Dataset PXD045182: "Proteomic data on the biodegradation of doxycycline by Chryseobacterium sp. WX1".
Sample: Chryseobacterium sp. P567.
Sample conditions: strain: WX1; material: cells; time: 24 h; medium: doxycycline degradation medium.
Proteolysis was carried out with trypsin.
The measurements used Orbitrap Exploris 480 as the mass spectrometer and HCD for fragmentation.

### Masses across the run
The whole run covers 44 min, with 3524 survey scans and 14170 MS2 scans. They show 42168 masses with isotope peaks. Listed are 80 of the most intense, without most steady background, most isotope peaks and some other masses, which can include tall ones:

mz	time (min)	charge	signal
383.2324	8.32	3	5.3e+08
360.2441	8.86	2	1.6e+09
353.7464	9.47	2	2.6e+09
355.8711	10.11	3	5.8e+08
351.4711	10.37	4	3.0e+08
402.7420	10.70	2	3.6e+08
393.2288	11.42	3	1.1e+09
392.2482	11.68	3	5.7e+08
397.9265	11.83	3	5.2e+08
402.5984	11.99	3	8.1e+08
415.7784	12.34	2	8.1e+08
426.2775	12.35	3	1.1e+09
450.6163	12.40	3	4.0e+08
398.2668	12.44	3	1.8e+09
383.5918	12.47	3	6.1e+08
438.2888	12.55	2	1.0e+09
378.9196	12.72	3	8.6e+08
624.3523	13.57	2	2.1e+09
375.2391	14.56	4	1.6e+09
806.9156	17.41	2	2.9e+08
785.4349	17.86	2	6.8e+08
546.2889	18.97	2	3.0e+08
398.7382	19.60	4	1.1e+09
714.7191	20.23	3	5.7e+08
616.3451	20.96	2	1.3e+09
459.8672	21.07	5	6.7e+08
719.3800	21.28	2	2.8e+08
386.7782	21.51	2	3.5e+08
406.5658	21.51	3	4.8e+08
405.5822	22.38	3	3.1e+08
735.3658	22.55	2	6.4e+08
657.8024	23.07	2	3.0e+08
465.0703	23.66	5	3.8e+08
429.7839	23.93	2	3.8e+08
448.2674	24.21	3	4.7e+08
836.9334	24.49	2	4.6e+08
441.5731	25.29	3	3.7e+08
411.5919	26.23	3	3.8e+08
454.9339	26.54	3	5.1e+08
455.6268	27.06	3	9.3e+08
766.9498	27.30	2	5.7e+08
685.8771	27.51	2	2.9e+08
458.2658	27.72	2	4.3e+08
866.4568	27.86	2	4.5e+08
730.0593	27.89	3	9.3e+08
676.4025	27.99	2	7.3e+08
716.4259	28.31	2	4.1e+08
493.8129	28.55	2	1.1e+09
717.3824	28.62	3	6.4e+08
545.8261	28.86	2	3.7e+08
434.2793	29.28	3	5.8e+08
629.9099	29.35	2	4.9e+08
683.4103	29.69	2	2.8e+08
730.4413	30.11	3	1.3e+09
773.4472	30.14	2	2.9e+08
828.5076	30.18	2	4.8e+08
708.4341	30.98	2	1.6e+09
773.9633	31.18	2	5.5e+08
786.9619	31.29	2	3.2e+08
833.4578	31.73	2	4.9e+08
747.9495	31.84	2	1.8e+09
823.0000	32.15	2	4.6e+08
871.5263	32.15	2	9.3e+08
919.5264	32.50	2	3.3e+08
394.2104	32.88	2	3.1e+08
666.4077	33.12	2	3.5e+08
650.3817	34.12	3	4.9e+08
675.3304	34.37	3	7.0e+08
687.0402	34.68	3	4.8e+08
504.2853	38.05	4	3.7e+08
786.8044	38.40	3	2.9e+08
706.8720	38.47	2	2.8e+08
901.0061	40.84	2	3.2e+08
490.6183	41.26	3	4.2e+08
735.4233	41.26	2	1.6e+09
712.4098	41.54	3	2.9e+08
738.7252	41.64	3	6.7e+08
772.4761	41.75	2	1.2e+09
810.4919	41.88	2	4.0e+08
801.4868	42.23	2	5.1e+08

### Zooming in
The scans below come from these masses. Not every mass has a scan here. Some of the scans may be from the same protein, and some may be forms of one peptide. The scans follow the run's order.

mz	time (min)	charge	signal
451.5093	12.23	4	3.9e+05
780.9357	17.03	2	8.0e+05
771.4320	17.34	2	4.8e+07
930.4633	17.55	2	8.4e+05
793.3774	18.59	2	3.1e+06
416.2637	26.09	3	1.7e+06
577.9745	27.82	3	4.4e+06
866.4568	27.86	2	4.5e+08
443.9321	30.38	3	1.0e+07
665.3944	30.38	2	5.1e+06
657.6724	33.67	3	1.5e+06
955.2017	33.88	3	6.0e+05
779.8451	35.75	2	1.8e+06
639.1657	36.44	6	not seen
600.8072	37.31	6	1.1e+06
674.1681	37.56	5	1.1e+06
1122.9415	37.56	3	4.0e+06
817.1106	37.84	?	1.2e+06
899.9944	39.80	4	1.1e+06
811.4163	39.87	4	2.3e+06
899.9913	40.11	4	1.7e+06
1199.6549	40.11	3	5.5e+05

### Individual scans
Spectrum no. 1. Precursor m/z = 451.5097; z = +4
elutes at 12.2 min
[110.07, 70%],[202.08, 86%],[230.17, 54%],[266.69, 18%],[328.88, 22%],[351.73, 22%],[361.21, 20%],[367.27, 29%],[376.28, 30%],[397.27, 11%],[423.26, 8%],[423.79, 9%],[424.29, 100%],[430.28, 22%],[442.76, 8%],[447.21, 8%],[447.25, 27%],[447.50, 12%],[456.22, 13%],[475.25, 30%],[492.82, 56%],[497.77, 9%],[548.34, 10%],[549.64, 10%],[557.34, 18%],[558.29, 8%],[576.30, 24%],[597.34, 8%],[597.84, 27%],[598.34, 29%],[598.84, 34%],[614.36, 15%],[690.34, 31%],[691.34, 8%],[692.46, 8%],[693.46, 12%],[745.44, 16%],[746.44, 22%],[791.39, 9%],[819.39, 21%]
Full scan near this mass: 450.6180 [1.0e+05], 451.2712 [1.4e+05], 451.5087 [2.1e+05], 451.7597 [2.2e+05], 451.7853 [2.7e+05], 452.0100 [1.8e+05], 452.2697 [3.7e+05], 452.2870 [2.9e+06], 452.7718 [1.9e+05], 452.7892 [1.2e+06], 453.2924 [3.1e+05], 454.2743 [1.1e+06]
Peptide candidates:
* [TMT6plex]-MNTNEHNK[TMT6plex]K[TMT6plex], 99%
Protein: Catalase (EU348_10760, A0A411DMR4, Chryseobacterium indologenes)
Peak identities:
| m/z | ion |
|---|---|
| 110.07 | imm(H) |
| 230.17 | tag ion |
| 328.88 | y4+++ |
| 361.21 | b1+ |
| 367.27 | y2++ |
| 376.28 | y1+ |
| 424.29 | y3++ |
| 447.25 | precursor-NH3++++ |
| 447.50 | precursor-NH3++++ M+1 |
| 475.25 | b2+ |
| 492.82 | y4++ |
| 548.34 | y5-H2O++ |
| 557.34 | y5++ |
| 558.29 | b3-H2O+ |
| 576.30 | b3+ |
| 614.36 | y6++ |
| 690.34 | b4+ |
| 791.39 | a5+ |
| 819.39 | b5+ |

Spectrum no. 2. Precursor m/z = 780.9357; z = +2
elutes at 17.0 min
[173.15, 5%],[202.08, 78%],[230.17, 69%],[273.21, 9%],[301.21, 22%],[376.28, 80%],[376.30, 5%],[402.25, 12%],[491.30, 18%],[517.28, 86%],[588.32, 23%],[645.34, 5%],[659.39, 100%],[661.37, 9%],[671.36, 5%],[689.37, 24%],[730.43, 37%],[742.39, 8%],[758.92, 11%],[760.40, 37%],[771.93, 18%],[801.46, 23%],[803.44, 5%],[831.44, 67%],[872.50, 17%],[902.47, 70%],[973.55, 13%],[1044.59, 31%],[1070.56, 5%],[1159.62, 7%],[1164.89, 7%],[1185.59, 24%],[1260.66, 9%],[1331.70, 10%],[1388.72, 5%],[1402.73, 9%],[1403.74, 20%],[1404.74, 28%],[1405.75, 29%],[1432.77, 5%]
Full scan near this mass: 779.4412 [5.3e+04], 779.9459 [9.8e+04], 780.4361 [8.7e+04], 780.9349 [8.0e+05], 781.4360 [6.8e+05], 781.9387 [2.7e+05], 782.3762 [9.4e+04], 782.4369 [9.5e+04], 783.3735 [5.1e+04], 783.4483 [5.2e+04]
Peptide candidates:
* [TMT6plex]-ATDATAAAPADK[TMT6plex], 99%
Protein: a variant or close relative of C-type cytochrome (EU348_18220, A0A411DRN9, Chryseobacterium indologenes)
Peak identities:
| m/z | ion |
|---|---|
| 230.17 | tag ion |
| 273.21 | a1+ |
| 301.21 | b1+ |
| 376.28 | y1+ |
| 402.25 | b2+ |
| 491.30 | y2+ |
| 517.28 | b3+ |
| 588.32 | b4+ |
| 659.39 | y4+ |
| 661.37 | a5+ |
| 671.36 | b5-H2O+ |
| 689.37 | b5+ |
| 730.43 | y5+ |
| 742.39 | b6-H2O+ |
| 760.40 | b6+ |
| 771.93 | precursor-H2O++ |
| 801.46 | y6+ |
| 803.44 | a7+ |
| 831.44 | b7+ |
| 872.50 | y7+ |
| 902.47 | b8+ |
| 973.55 | y8+ |
| 1044.59 | y9+ |
| 1070.56 | b10+ |
| 1159.62 | y10+ |
| 1185.59 | b11+ |
| 1260.66 | y11+ |

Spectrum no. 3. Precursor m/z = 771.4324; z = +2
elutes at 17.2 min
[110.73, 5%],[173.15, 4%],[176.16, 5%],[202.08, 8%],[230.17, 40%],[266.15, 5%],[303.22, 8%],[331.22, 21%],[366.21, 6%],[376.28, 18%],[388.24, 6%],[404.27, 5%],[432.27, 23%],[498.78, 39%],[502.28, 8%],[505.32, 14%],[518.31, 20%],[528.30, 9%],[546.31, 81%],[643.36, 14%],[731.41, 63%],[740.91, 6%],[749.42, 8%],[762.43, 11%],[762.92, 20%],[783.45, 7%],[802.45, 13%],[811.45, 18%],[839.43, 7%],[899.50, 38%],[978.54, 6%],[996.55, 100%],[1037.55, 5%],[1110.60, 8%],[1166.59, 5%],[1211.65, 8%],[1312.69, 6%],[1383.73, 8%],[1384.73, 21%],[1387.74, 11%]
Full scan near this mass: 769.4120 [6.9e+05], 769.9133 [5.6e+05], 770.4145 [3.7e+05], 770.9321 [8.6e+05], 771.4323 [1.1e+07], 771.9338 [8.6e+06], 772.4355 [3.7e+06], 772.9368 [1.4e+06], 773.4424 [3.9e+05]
Peptide candidates:
* [TMT6plex]-TTNPPAPEEK[TMT6plex], 99%
Protein: C-type cytochrome (EU348_18220, A0A411DRN9, Chryseobacterium indologenes)
Peak identities:
| m/z | ion |
|---|---|
| 230.17 | tag ion |
| 266.15 | int PPA |
| 303.22 | a1+ |
| 331.22 | b1+ |
| 376.28 | y1+ |
| 404.27 | a2+ |
| 432.27 | b2+ |
| 498.78 | y7++ |
| 505.32 | y2+ |
| 518.31 | a3+ |
| 528.30 | b3-H2O+ |
| 546.31 | b3+ |
| 643.36 | b4+ |
| 731.41 | y4+ |
| 762.43 | precursor-H2O++ |
| 762.92 | precursor-NH3++ |
| 783.45 | a6+ |
| 802.45 | y5+ |
| 811.45 | b6+ |
| 899.50 | y6+ |
| 978.54 | y7-H2O+ |
| 996.55 | y7+ |
| 1037.55 | b8+ |
| 1110.60 | y8+ |
| 1166.59 | b9+ |
| 1211.65 | y9+ |

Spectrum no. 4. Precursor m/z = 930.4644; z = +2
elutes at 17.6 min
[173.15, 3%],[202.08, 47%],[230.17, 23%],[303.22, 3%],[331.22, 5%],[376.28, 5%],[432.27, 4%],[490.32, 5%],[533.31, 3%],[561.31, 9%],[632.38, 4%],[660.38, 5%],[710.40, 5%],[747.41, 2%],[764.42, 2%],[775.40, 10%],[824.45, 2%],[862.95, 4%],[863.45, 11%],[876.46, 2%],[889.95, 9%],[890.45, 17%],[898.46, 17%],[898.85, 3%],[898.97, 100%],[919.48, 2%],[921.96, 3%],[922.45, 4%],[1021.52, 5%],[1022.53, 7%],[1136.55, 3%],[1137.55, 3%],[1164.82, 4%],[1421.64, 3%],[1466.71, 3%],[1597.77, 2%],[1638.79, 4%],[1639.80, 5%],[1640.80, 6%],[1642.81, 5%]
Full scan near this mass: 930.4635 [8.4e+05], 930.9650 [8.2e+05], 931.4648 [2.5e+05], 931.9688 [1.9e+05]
Peptide candidates:
* [TMT6plex]-TTEVDM[Oxidation]NNGYNK[TMT6plex], 99%
Protein: C-type cytochrome (EU348_18220, A0A411DRN9, Chryseobacterium indologenes)
Peak identities:
| m/z | ion |
|---|---|
| 230.17 | tag ion |
| 303.22 | a1+ |
| 331.22 | b1+ |
| 376.28 | y1+ |
| 432.27 | b2+ |
| 490.32 | y2+ |
| 533.31 | a3+ |
| 561.31 | b3+ |
| 632.38 | a4+ |
| 660.38 | b4+ |
| 710.40 | y4+ |
| 747.41 | a5+ |
| 775.40 | b5+ |
| 824.45 | y5+ |
| 898.46 | precursor-CH4SO++ |
| 921.96 | precursor-NH3++ |
| 922.45 | precursor-NH3++ M+1 |
| 1021.52 | y7-CH4SO+ |
| 1136.55 | y8-CH4SO+ |
| 1137.55 | y8-CH4SO+ M+1 |

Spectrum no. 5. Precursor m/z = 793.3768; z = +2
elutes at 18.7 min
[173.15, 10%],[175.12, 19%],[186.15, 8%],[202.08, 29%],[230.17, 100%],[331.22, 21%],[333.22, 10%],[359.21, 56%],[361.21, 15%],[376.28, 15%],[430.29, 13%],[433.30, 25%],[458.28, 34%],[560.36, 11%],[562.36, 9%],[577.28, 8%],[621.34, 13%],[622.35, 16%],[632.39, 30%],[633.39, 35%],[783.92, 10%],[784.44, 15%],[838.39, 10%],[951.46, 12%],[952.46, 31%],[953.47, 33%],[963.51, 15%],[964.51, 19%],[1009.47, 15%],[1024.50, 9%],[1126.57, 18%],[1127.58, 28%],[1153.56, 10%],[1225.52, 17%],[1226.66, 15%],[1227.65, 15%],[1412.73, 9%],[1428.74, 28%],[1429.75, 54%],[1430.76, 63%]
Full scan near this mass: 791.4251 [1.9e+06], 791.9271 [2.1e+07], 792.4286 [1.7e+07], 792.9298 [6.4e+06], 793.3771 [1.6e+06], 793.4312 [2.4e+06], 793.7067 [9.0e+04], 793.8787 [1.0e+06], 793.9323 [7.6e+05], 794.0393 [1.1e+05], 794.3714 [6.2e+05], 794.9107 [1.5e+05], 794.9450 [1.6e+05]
Peptide candidates:
* [TMT6plex]-MSEGGFTSQQER, 80%
* something unlisted, 20%
Protein: Catalase (EU348_10760, A0A411DMR4, Chryseobacterium indologenes), if the peptide is right
Peak identities:
| m/z | ion |
|---|---|
| 175.12 | y1+ |
| 230.17 | tag ion |
| 333.22 | a1+ |
| 361.21 | b1+ |
| 577.28 | b3+ |
| 838.39 | b6+ |
| 952.46 | y8+ |
| 953.47 | y8+ M+1 |
| 1009.47 | y9+ |
| 1225.52 | y11+ |

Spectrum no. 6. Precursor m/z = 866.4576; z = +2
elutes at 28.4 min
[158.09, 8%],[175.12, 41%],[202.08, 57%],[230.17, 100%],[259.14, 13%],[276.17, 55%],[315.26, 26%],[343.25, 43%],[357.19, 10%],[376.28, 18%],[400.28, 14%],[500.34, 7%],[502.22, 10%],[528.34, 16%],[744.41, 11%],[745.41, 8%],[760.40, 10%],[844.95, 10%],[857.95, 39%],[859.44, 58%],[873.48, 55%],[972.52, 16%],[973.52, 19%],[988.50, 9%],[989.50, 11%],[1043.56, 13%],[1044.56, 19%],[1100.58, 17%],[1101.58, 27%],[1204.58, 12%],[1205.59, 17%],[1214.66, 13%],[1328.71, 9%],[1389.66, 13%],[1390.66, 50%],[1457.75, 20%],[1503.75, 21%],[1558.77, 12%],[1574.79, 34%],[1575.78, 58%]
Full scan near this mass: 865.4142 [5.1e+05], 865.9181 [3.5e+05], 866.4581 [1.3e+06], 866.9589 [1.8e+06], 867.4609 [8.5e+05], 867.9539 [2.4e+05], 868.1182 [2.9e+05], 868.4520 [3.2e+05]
Peptide candidates:
* [TMT6plex]-LGQSEDLAGLNETR, 99%
Protein: C-type cytochrome (EU348_18220, A0A411DRN9, Chryseobacterium indologenes)
Peak identities:
| m/z | ion |
|---|---|
| 158.09 | y1-NH3+ |
| 175.12 | y1+ |
| 230.17 | tag ion |
| 259.14 | y2-NH3+ |
| 276.17 | y2+ |
| 315.26 | a1+ |
| 343.25 | b1+ |
| 400.28 | b2+ |
| 500.34 | a3+ |
| 502.22 | y4-NH3+ |
| 528.34 | b3+ |
| 744.41 | b5+ |
| 760.40 | y7+ |
| 857.95 | precursor-NH3++ |
| 859.44 | b6+ |
| 873.48 | y8+ |
| 972.52 | b7+ |
| 973.52 | b7+ M+1 |
| 988.50 | y9+ |
| 989.50 | y9+ M+1 |
| 1043.56 | b8+ |
| 1100.58 | b9+ |
| 1204.58 | y11+ |
| 1205.59 | y11+ M+1 |
| 1389.66 | y13+ |

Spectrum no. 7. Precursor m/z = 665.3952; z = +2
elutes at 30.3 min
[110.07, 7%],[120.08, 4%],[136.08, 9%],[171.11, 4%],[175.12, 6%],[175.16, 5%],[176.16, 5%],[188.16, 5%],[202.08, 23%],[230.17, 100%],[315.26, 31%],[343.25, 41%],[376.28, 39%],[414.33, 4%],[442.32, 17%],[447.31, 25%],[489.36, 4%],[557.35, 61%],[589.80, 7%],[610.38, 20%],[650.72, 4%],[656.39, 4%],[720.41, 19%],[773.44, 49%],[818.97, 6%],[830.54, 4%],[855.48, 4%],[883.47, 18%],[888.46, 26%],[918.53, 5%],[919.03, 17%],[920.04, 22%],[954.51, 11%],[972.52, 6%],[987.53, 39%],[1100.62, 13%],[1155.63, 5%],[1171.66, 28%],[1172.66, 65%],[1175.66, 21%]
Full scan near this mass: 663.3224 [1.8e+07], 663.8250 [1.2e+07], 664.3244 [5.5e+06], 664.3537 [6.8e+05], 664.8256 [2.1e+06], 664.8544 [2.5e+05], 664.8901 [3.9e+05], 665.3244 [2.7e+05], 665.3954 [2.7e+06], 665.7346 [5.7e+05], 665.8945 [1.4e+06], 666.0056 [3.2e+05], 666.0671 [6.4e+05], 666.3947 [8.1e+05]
Peptide candidates:
* [TMT6plex]-IVDYYAK[TMT6plex], 99%
Protein: GTP cyclohydrolase 1 (folE, A0A0N0IVD2, Chryseobacterium indologenes)
Peak identities:
| m/z | ion |
|---|---|
| 136.08 | imm(Y) |
| 230.17 | tag ion |
| 315.26 | a1+ |
| 343.25 | b1+ |
| 376.28 | y1+ |
| 414.33 | a2+ |
| 442.32 | b2+ |
| 447.31 | y2+ |
| 557.35 | b3+ |
| 610.38 | y3+ |
| 656.39 | precursor-H2O++ |
| 720.41 | b4+ |
| 773.44 | y4+ |
| 855.48 | a5+ |
| 883.47 | b5+ |
| 888.46 | y5+ |
| 954.51 | b6+ |
| 987.53 | y6+ |

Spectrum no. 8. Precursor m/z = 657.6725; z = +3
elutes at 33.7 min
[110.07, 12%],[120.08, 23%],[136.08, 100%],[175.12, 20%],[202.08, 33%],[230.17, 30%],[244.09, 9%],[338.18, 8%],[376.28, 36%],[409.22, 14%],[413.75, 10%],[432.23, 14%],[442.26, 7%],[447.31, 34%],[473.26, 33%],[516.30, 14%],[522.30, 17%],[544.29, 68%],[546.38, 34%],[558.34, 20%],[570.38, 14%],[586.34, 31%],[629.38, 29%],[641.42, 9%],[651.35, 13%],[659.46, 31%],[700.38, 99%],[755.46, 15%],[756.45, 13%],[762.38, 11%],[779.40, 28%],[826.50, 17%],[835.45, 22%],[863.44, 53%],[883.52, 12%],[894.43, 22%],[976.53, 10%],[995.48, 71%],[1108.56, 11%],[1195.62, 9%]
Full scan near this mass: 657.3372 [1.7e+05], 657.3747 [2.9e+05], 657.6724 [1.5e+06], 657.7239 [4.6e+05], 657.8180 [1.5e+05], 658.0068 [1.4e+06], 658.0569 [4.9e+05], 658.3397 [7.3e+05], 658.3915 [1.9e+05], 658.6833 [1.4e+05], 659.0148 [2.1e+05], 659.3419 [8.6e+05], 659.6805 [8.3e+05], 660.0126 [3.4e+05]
Peptide candidates:
* [TMT6plex]-DQLNYITDQELAYR, 99%
Protein: TonB-dependent receptor (EU348_15455, A0A411DQA8, Chryseobacterium indologenes)
Peak identities:
| m/z | ion |
|---|---|
| 136.08 | imm(Y) |
| 175.12 | y1+ |
| 230.17 | tag ion |
| 244.09 | int DQ |
| 338.18 | y2+ |
| 409.22 | y3+ |
| 473.26 | b2+ |
| 522.30 | y4+ |
| 558.34 | a3+ |
| 586.34 | b3+ |
| 651.35 | y5+ |
| 700.38 | b4+ |
| 762.38 | y6-NH3+ |
| 779.40 | y6+ |
| 835.45 | a5+ |
| 863.44 | b5+ |
| 894.43 | y7+ |
| 976.53 | b6+ |
| 995.48 | y8+ |
| 1108.56 | y9+ |

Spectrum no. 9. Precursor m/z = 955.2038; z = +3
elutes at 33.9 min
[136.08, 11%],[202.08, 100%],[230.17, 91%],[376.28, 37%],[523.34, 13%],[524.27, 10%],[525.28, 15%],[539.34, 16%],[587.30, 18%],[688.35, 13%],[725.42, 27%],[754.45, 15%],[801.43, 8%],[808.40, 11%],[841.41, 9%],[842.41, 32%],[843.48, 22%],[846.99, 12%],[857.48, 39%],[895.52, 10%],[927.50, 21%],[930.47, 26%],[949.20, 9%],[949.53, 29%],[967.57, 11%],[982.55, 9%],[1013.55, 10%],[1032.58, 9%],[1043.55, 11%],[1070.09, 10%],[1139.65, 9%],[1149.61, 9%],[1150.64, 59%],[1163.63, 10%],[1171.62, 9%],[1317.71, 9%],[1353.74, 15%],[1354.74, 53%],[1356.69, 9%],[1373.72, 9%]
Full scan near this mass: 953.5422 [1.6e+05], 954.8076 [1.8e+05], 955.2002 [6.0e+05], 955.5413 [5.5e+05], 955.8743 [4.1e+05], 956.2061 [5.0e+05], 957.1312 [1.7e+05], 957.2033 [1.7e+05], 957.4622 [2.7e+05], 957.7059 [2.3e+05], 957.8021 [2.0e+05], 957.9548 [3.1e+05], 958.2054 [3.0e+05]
Peptide candidates:
* [TMT6plex]-NNETIELQGQK[TMT6plex]PASGIWYK[TMT6plex], 99%
Protein: C-type lysozyme inhibitor domain-containing protein (EG352_10270, A0AAD1DWC0, Chryseobacterium indologenes)
Peak identities:
| m/z | ion |
|---|---|
| 136.08 | imm(Y) |
| 230.17 | tag ion |
| 376.28 | y1+ |
| 539.34 | y2+ |
| 587.30 | b3+ |
| 688.35 | b4+ |
| 725.42 | y3+ |
| 754.45 | y9++ |
| 801.43 | b5+ |
| 846.99 | y11++ |
| 857.48 | b11++ |
| 895.52 | y5+ |
| 930.47 | b6+ |
| 949.20 | precursor-H2O+++ |
| 949.53 | precursor-NH3+++ |
| 967.57 | y13++ |
| 982.55 | y6+ |
| 1013.55 | b15++ |
| 1043.55 | b7+ |
| 1070.09 | b16++ |
| 1150.64 | y8+ |
| 1171.62 | b8+ |
| 1356.69 | b10+ |

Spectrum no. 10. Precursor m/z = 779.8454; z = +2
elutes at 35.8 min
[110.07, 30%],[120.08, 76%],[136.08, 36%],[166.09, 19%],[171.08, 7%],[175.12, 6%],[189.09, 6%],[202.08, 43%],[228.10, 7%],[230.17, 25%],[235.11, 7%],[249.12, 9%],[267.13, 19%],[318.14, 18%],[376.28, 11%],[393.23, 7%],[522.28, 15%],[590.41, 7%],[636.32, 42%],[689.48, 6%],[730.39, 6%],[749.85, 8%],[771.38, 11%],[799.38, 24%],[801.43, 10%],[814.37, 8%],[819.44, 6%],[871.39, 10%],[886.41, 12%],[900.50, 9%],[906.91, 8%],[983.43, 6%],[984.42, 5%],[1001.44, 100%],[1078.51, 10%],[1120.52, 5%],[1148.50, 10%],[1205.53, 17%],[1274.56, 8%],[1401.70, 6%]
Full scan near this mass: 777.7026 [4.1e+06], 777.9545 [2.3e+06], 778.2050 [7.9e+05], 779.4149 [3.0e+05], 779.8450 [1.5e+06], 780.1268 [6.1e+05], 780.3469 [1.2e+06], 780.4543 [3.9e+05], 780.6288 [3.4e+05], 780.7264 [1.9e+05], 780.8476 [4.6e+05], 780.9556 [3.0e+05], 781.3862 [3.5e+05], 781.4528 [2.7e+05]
Peptide candidates:
* [TMT6plex]-YENYSDFGSTF, 99%
Protein: TonB-dependent receptor (EU348_15455, A0A411DQA8, Chryseobacterium indologenes)
Peak identities:
| m/z | ion |
|---|---|
| 120.08 | imm(F) |
| 136.08 | imm(Y) |
| 166.09 | y1+ |
| 171.08 | int ST-H2O |
| 189.09 | int ST |
| 230.17 | tag ion |
| 249.12 | y2-H2O+ |
| 267.13 | y2+ |
| 393.23 | b1+ |
| 522.28 | b2+ |
| 636.32 | b3+ |
| 771.38 | a4+ |
| 799.38 | b4+ |
| 886.41 | b5+ |
| 983.43 | b6-H2O+ |
| 984.42 | b6-NH3+ |
| 1001.44 | b6+ |
| 1120.52 | a7+ |
| 1148.50 | b7+ |
| 1205.53 | b8+ |
| 1274.56 | b9-H2O+ |

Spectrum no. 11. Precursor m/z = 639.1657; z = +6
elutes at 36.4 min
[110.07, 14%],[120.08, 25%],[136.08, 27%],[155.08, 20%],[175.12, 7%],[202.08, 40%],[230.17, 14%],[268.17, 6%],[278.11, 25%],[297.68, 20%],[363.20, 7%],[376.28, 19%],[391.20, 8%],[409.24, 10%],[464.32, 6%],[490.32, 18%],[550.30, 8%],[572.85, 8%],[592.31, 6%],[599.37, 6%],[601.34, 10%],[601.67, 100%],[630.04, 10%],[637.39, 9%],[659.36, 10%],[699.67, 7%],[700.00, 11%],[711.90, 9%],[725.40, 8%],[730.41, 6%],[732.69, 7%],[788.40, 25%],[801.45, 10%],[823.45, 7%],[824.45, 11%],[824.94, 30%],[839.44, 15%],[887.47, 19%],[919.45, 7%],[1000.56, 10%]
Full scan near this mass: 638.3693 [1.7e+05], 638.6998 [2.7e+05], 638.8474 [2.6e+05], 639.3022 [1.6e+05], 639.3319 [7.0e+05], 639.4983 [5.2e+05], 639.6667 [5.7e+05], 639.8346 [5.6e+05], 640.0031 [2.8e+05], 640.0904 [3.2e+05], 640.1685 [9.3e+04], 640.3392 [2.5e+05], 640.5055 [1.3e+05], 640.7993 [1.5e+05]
Peptide candidates:
* [TMT6plex]-IHNMPDFVYFNHSQHVIAGEQAIIN[Deamidated]SFNK[TMT6plex], 80%
* [TMT6plex]-IHNMPDFVYFN[Deamidated]HSQHVIAGEQAIINSFNK[TMT6plex], 5%
* something unlisted, 15%
Protein: C-type cytochrome (EU348_18220, A0A411DRN9, Chryseobacterium indologenes)
Peak identities, taking the likeliest candidate:
| m/z | ion |
|---|---|
| 110.07 | imm(H) |
| 120.08 | imm(F) |
| 136.08 | imm(Y) |
| 230.17 | tag ion |
| 297.68 | b3++ |
| 363.20 | b4++ |
| 376.28 | y1+ |
| 490.32 | y2+ |
| 592.31 | b8++ |
| 637.39 | y3+ |
| 699.67 | b15+++ |
| 700.00 | b15+++ M+1 |
| 725.40 | b4+ |
| 732.69 | b16+++ |
| 839.44 | y5+ |

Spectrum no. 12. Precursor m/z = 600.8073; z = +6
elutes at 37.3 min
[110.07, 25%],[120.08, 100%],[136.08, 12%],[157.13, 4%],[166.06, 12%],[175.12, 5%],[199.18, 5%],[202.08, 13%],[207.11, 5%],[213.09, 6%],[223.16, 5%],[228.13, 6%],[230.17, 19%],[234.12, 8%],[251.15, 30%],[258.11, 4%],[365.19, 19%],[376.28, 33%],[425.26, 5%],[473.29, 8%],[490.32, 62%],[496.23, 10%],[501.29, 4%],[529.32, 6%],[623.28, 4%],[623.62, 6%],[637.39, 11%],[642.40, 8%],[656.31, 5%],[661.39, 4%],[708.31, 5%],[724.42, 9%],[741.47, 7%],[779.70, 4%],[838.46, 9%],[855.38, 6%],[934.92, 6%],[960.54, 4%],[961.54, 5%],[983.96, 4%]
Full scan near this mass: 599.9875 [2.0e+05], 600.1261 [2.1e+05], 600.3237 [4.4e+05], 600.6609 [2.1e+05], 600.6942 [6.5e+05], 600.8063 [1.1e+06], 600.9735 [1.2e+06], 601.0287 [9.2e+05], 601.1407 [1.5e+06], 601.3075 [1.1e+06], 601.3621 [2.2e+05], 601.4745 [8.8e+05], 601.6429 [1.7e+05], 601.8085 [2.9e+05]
Peptide candidates:
* IHNMPDFVYFNHSQHVIAGEQAIINSFNK[TMT6plex], 90%
Protein: C-type cytochrome (EU348_18220, A0A411DRN9, Chryseobacterium indologenes)
Peak identities:
| m/z | ion |
|---|---|
| 110.07 | imm(H) |
| 120.08 | imm(F) |
| 136.08 | imm(Y) |
| 213.09 | int PD |
| 223.16 | a2+ |
| 228.13 | int IN |
| 230.17 | tag ion |
| 251.15 | b2+ |
| 258.11 | int EQ |
| 365.19 | b3+ |
| 376.28 | y1+ |
| 473.29 | y2-NH3+ |
| 490.32 | y2+ |
| 496.23 | b4+ |
| 623.28 | b15+++ |
| 623.62 | b15+++ M+1 |
| 637.39 | y3+ |
| 656.31 | b16+++ |
| 708.31 | b6+ |
| 724.42 | y4+ |
| 779.70 | b20+++ |
| 838.46 | y5+ |
| 855.38 | b7+ |
| 983.96 | b16++ |

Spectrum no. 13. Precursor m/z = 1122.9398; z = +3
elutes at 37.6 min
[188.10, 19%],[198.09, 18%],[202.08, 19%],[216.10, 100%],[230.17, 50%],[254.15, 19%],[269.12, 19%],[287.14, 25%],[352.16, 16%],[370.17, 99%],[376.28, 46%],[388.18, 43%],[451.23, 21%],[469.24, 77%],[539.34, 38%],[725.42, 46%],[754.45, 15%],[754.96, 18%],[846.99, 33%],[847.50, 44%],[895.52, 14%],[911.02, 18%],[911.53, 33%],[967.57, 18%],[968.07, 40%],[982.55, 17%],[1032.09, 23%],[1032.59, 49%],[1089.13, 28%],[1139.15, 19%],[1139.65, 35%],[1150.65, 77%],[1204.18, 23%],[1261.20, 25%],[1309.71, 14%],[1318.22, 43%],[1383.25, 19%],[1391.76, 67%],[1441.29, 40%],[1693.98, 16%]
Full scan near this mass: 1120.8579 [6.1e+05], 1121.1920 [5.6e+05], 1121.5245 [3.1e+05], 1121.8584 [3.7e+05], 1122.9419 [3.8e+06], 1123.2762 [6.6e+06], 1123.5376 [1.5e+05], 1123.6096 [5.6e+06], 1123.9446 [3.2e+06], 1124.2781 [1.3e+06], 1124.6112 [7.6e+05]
Compared with scan 9, the neutral mass is about 503.21 Da heavier. Shared peaks include scan 9's y2+, y3+, y5+, y6+, y8+, y9++, y11++ and y13++.
Peptide candidates:
* NTATVVFNNETIELQGQK[TMT6plex]PASGIWYK[TMT6plex], 99%
Protein: C-type lysozyme inhibitor domain-containing protein (EG352_10270, A0AAD1DWC0, Chryseobacterium indologenes)
Peak identities:
| m/z | ion |
|---|---|
| 188.10 | a2+ |
| 198.09 | b2-H2O+ |
| 216.10 | b2+ |
| 230.17 | tag ion |
| 269.12 | b3-H2O+ |
| 287.14 | b3+ |
| 370.17 | b4-H2O+ |
| 376.28 | y1+ |
| 388.18 | b4+ |
| 469.24 | b5-H2O+ |
| 539.34 | y2+ |
| 725.42 | y3+ |
| 754.45 | y9++ |
| 754.96 | y9++ M+1 |
| 846.99 | y11++ |
| 847.50 | y11++ M+1 |
| 895.52 | y5+ |
| 911.02 | y12++ |
| 911.53 | y12++ M+1 |
| 967.57 | y13++ |
| 968.07 | y13++ M+1 |
| 982.55 | y6+ |
| 1032.09 | y14++ |
| 1032.59 | y14++ M+1 |
| 1139.15 | y16++ |
| 1139.65 | y16++ M+1 |
| 1150.65 | y8+ |

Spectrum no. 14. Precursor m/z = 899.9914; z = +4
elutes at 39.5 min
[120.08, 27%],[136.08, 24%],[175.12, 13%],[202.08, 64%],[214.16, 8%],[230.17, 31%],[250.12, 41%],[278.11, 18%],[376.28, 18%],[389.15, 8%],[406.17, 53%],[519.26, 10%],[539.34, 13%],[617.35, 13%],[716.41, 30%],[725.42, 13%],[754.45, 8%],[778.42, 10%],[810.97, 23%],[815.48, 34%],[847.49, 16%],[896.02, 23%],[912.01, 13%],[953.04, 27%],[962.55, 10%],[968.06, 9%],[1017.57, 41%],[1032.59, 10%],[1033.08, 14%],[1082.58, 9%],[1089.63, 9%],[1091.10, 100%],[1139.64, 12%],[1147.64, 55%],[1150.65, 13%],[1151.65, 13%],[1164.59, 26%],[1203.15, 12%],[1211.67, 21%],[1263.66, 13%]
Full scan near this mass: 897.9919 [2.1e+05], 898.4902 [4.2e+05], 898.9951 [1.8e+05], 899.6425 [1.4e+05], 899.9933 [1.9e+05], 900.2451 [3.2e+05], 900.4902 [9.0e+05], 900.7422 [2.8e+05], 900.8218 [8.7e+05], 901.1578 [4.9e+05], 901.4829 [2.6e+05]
Relative to scan 13, this peptide measures about 230.14 Da heavier. The peaks in common include that scan's y1+, y2+, y3+, y8+ and y9++.
Peptide candidates:
* [TMT6plex]-NTATVVFNNETIELQGQ[Deamidated]K[TMT6plex]PASGIWYK[TMT6plex], 90%
* [TMT6plex]-NTATVVFNNETIELQ[Deamidated]GQK[TMT6plex]PASGIWYK[TMT6plex], 5%
Protein: C-type lysozyme inhibitor domain-containing protein (EG352_10270, A0AAD1DWC0, Chryseobacterium indologenes)
Peak identities, taking the likeliest candidate:
| m/z | ion |
|---|---|
| 120.08 | imm(F) |
| 136.08 | imm(Y) |
| 230.17 | tag ion |
| 376.28 | y1+ |
| 539.34 | y2+ |
| 617.35 | b4+ |
| 716.41 | b5+ |
| 725.42 | y3+ |
| 754.45 | y9++ |
| 815.48 | b6+ |
| 847.49 | y11++ |
| 962.55 | b7+ |
| 968.06 | y13++ |
| 1032.59 | y14++ |
| 1033.08 | y14++ M+1 |
| 1139.64 | y16++ |
| 1150.65 | y8+ |
| 1151.65 | y8+ M+1 |

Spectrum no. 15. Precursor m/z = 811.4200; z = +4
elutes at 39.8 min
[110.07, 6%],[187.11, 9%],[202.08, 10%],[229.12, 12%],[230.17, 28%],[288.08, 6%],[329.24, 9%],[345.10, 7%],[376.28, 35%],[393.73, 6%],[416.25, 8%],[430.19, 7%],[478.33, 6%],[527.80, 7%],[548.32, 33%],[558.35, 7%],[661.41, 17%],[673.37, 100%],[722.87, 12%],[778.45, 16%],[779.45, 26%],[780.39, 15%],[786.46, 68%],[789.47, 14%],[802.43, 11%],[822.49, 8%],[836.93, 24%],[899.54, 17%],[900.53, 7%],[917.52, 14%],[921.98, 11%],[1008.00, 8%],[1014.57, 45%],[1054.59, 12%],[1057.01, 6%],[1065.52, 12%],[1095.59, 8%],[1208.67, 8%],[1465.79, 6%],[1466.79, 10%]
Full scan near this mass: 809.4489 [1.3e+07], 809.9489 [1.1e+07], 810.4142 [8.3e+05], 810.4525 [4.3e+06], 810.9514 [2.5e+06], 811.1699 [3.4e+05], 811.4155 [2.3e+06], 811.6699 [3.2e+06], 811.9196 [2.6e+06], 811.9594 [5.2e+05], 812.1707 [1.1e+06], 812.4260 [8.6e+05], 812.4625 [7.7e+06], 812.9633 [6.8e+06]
Peptide candidates:
* [TMT6plex]-VTGADIIDVN[Deamidated]GDGIIDFNEHQQIGDK[TMT6plex], 98%
Protein: TonB-dependent receptor (EU348_15455, A0A411DQA8, Chryseobacterium indologenes)
Peak identities:
| m/z | ion |
|---|---|
| 110.07 | imm(H) |
| 229.12 | int DI |
| 230.17 | tag ion |
| 288.08 | int N[Deamidated]GD |
| 329.24 | b1+ |
| 345.10 | int N[Deamidated]GDG |
| 376.28 | y1+ |
| 527.80 | y7++ |
| 548.32 | y3+ |
| 558.35 | b4+ |
| 661.41 | y4+ |
| 673.37 | b5+ |
| 722.87 | y10++ |
| 780.39 | y11++ |
| 786.46 | b6+ |
| 789.47 | y5+ |
| 836.93 | y12++ |
| 899.54 | b7+ |
| 917.52 | y6+ |
| 921.98 | y14++ |
| 1008.00 | y16++ |
| 1014.57 | b8+ |
| 1054.59 | y7+ |
| 1057.01 | y17-NH3++ |
| 1065.52 | y17++ |

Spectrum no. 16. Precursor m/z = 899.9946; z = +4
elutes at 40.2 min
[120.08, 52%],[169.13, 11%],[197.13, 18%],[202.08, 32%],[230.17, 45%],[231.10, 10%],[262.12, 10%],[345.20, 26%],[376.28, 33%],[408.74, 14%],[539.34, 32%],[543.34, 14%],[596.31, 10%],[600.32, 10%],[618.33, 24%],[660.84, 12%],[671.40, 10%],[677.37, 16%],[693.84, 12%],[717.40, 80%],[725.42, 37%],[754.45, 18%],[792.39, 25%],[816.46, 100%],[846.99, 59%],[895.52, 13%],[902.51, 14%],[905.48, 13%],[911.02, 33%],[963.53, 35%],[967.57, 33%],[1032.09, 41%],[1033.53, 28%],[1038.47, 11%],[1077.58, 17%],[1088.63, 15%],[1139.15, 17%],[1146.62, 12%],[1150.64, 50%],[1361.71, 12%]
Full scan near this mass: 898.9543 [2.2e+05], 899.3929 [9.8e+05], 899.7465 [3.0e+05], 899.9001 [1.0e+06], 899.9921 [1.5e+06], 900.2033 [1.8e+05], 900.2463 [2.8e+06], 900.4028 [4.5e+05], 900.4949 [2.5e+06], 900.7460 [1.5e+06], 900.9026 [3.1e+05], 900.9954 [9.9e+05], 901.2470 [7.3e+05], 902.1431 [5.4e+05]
Same precursor as scan 14. A modification may sit on another residue here, which would move the fragments between the two sites. Recurring here: that scan's y1+, y2+, y3+, y8+ and y9++.
Peptide candidates:
* [TMT6plex]-N[Deamidated]TATVVFNNETIELQGQK[TMT6plex]PASGIWYK[TMT6plex], 99%
Protein: C-type lysozyme inhibitor domain-containing protein (EG352_10270, A0AAD1DWC0, Chryseobacterium indologenes)
Peak identities:
| m/z | ion |
|---|---|
| 120.08 | imm(F) |
| 230.17 | tag ion |
| 231.10 | int ET |
| 262.12 | int FN |
| 345.20 | b1+ |
| 376.28 | y1+ |
| 539.34 | y2+ |
| 543.34 | int GQK[TMT6plex] |
| 600.32 | b4-H2O+ |
| 618.33 | b4+ |
| 671.40 | int QGQK[TMT6plex] |
| 717.40 | b5+ |
| 725.42 | y3+ |
| 754.45 | y9++ |
| 816.46 | b6+ |
| 846.99 | y11++ |
| 895.52 | y5+ |
| 902.51 | y12-NH3++ |
| 911.02 | y12++ |
| 963.53 | b7+ |
| 967.57 | y13++ |
| 1032.09 | y14++ |
| 1077.58 | b8+ |
| 1088.63 | y15++ |
| 1139.15 | y16++ |
| 1150.64 | y8+ |

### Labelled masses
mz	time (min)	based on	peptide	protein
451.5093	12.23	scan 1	[TMT6plex]-MNTNEHNK[TMT6plex]K[TMT6plex]	Catalase (A0A411DMR4)
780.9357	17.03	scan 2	[TMT6plex]-ATDATAAAPADK[TMT6plex]	a variant or close relative of C-type cytochrome (A0A411DRN9)
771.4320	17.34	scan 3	[TMT6plex]-TTNPPAPEEK[TMT6plex]	C-type cytochrome (A0A411DRN9)
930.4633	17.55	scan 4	[TMT6plex]-TTEVDM[Oxidation]NNGYNK[TMT6plex]	C-type cytochrome (A0A411DRN9)
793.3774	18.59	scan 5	[TMT6plex]-MSEGGFTSQQER (uncertain)	Catalase (A0A411DMR4), if the peptide is right
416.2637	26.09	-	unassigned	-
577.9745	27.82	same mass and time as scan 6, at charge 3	[TMT6plex]-LGQSEDLAGLNETR	C-type cytochrome (A0A411DRN9)
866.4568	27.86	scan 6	[TMT6plex]-LGQSEDLAGLNETR	C-type cytochrome (A0A411DRN9)
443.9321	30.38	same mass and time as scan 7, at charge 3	[TMT6plex]-IVDYYAK[TMT6plex]	folE
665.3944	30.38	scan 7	[TMT6plex]-IVDYYAK[TMT6plex]	folE
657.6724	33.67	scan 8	[TMT6plex]-DQLNYITDQELAYR	TonB-dependent receptor (A0A411DQA8)
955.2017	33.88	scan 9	[TMT6plex]-NNETIELQGQK[TMT6plex]PASGIWYK[TMT6plex]	C-type lysozyme inhibitor domain-containing protein (A0AAD1DWC0)
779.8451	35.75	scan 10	[TMT6plex]-YENYSDFGSTF	TonB-dependent receptor (A0A411DQA8)
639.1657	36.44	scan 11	[TMT6plex]-IHNMPDFVYFNHSQHVIAGEQAIIN[Deamidated]SFNK[TMT6plex] (uncertain)	C-type cytochrome (A0A411DRN9)
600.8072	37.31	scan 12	IHNMPDFVYFNHSQHVIAGEQAIINSFNK[TMT6plex]	C-type cytochrome (A0A411DRN9)
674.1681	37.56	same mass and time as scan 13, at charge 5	NTATVVFNNETIELQGQK[TMT6plex]PASGIWYK[TMT6plex]	C-type lysozyme inhibitor domain-containing protein (A0AAD1DWC0)
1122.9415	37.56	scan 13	NTATVVFNNETIELQGQK[TMT6plex]PASGIWYK[TMT6plex]	C-type lysozyme inhibitor domain-containing protein (A0AAD1DWC0)
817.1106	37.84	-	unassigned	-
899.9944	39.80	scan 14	[TMT6plex]-NTATVVFNNETIELQGQ[Deamidated]K[TMT6plex]PASGIWYK[TMT6plex] (site uncertain)	C-type lysozyme inhibitor domain-containing protein (A0AAD1DWC0)
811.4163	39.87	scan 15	[TMT6plex]-VTGADIIDVN[Deamidated]GDGIIDFNEHQQIGDK[TMT6plex]	TonB-dependent receptor (A0A411DQA8)
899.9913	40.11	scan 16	[TMT6plex]-N[Deamidated]TATVVFNNETIELQGQK[TMT6plex]PASGIWYK[TMT6plex]	C-type lysozyme inhibitor domain-containing protein (A0AAD1DWC0)
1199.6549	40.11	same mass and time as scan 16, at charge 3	[TMT6plex]-N[Deamidated]TATVVFNNETIELQGQK[TMT6plex]PASGIWYK[TMT6plex]	C-type lysozyme inhibitor domain-containing protein (A0AAD1DWC0)

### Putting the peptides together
- Scans 2, 3, 4, 6, 11 and 12: 5 peptides of C-type cytochrome (EU348_18220, A0A411DRN9, Chryseobacterium indologenes) or of its close relatives.
- Scans 8, 10 and 15: 3 peptides of TonB-dependent receptor (EU348_15455, A0A411DQA8, Chryseobacterium indologenes). These scans cover residues 331-344, 589-599 and 831-856 of its 922 residues.
- Scans 9, 13, 14 and 16: 2 peptides of C-type lysozyme inhibitor domain-containing protein (EG352_10270, A0AAD1DWC0, Chryseobacterium indologenes). These scans cover residues 75-100 of its 125 residues.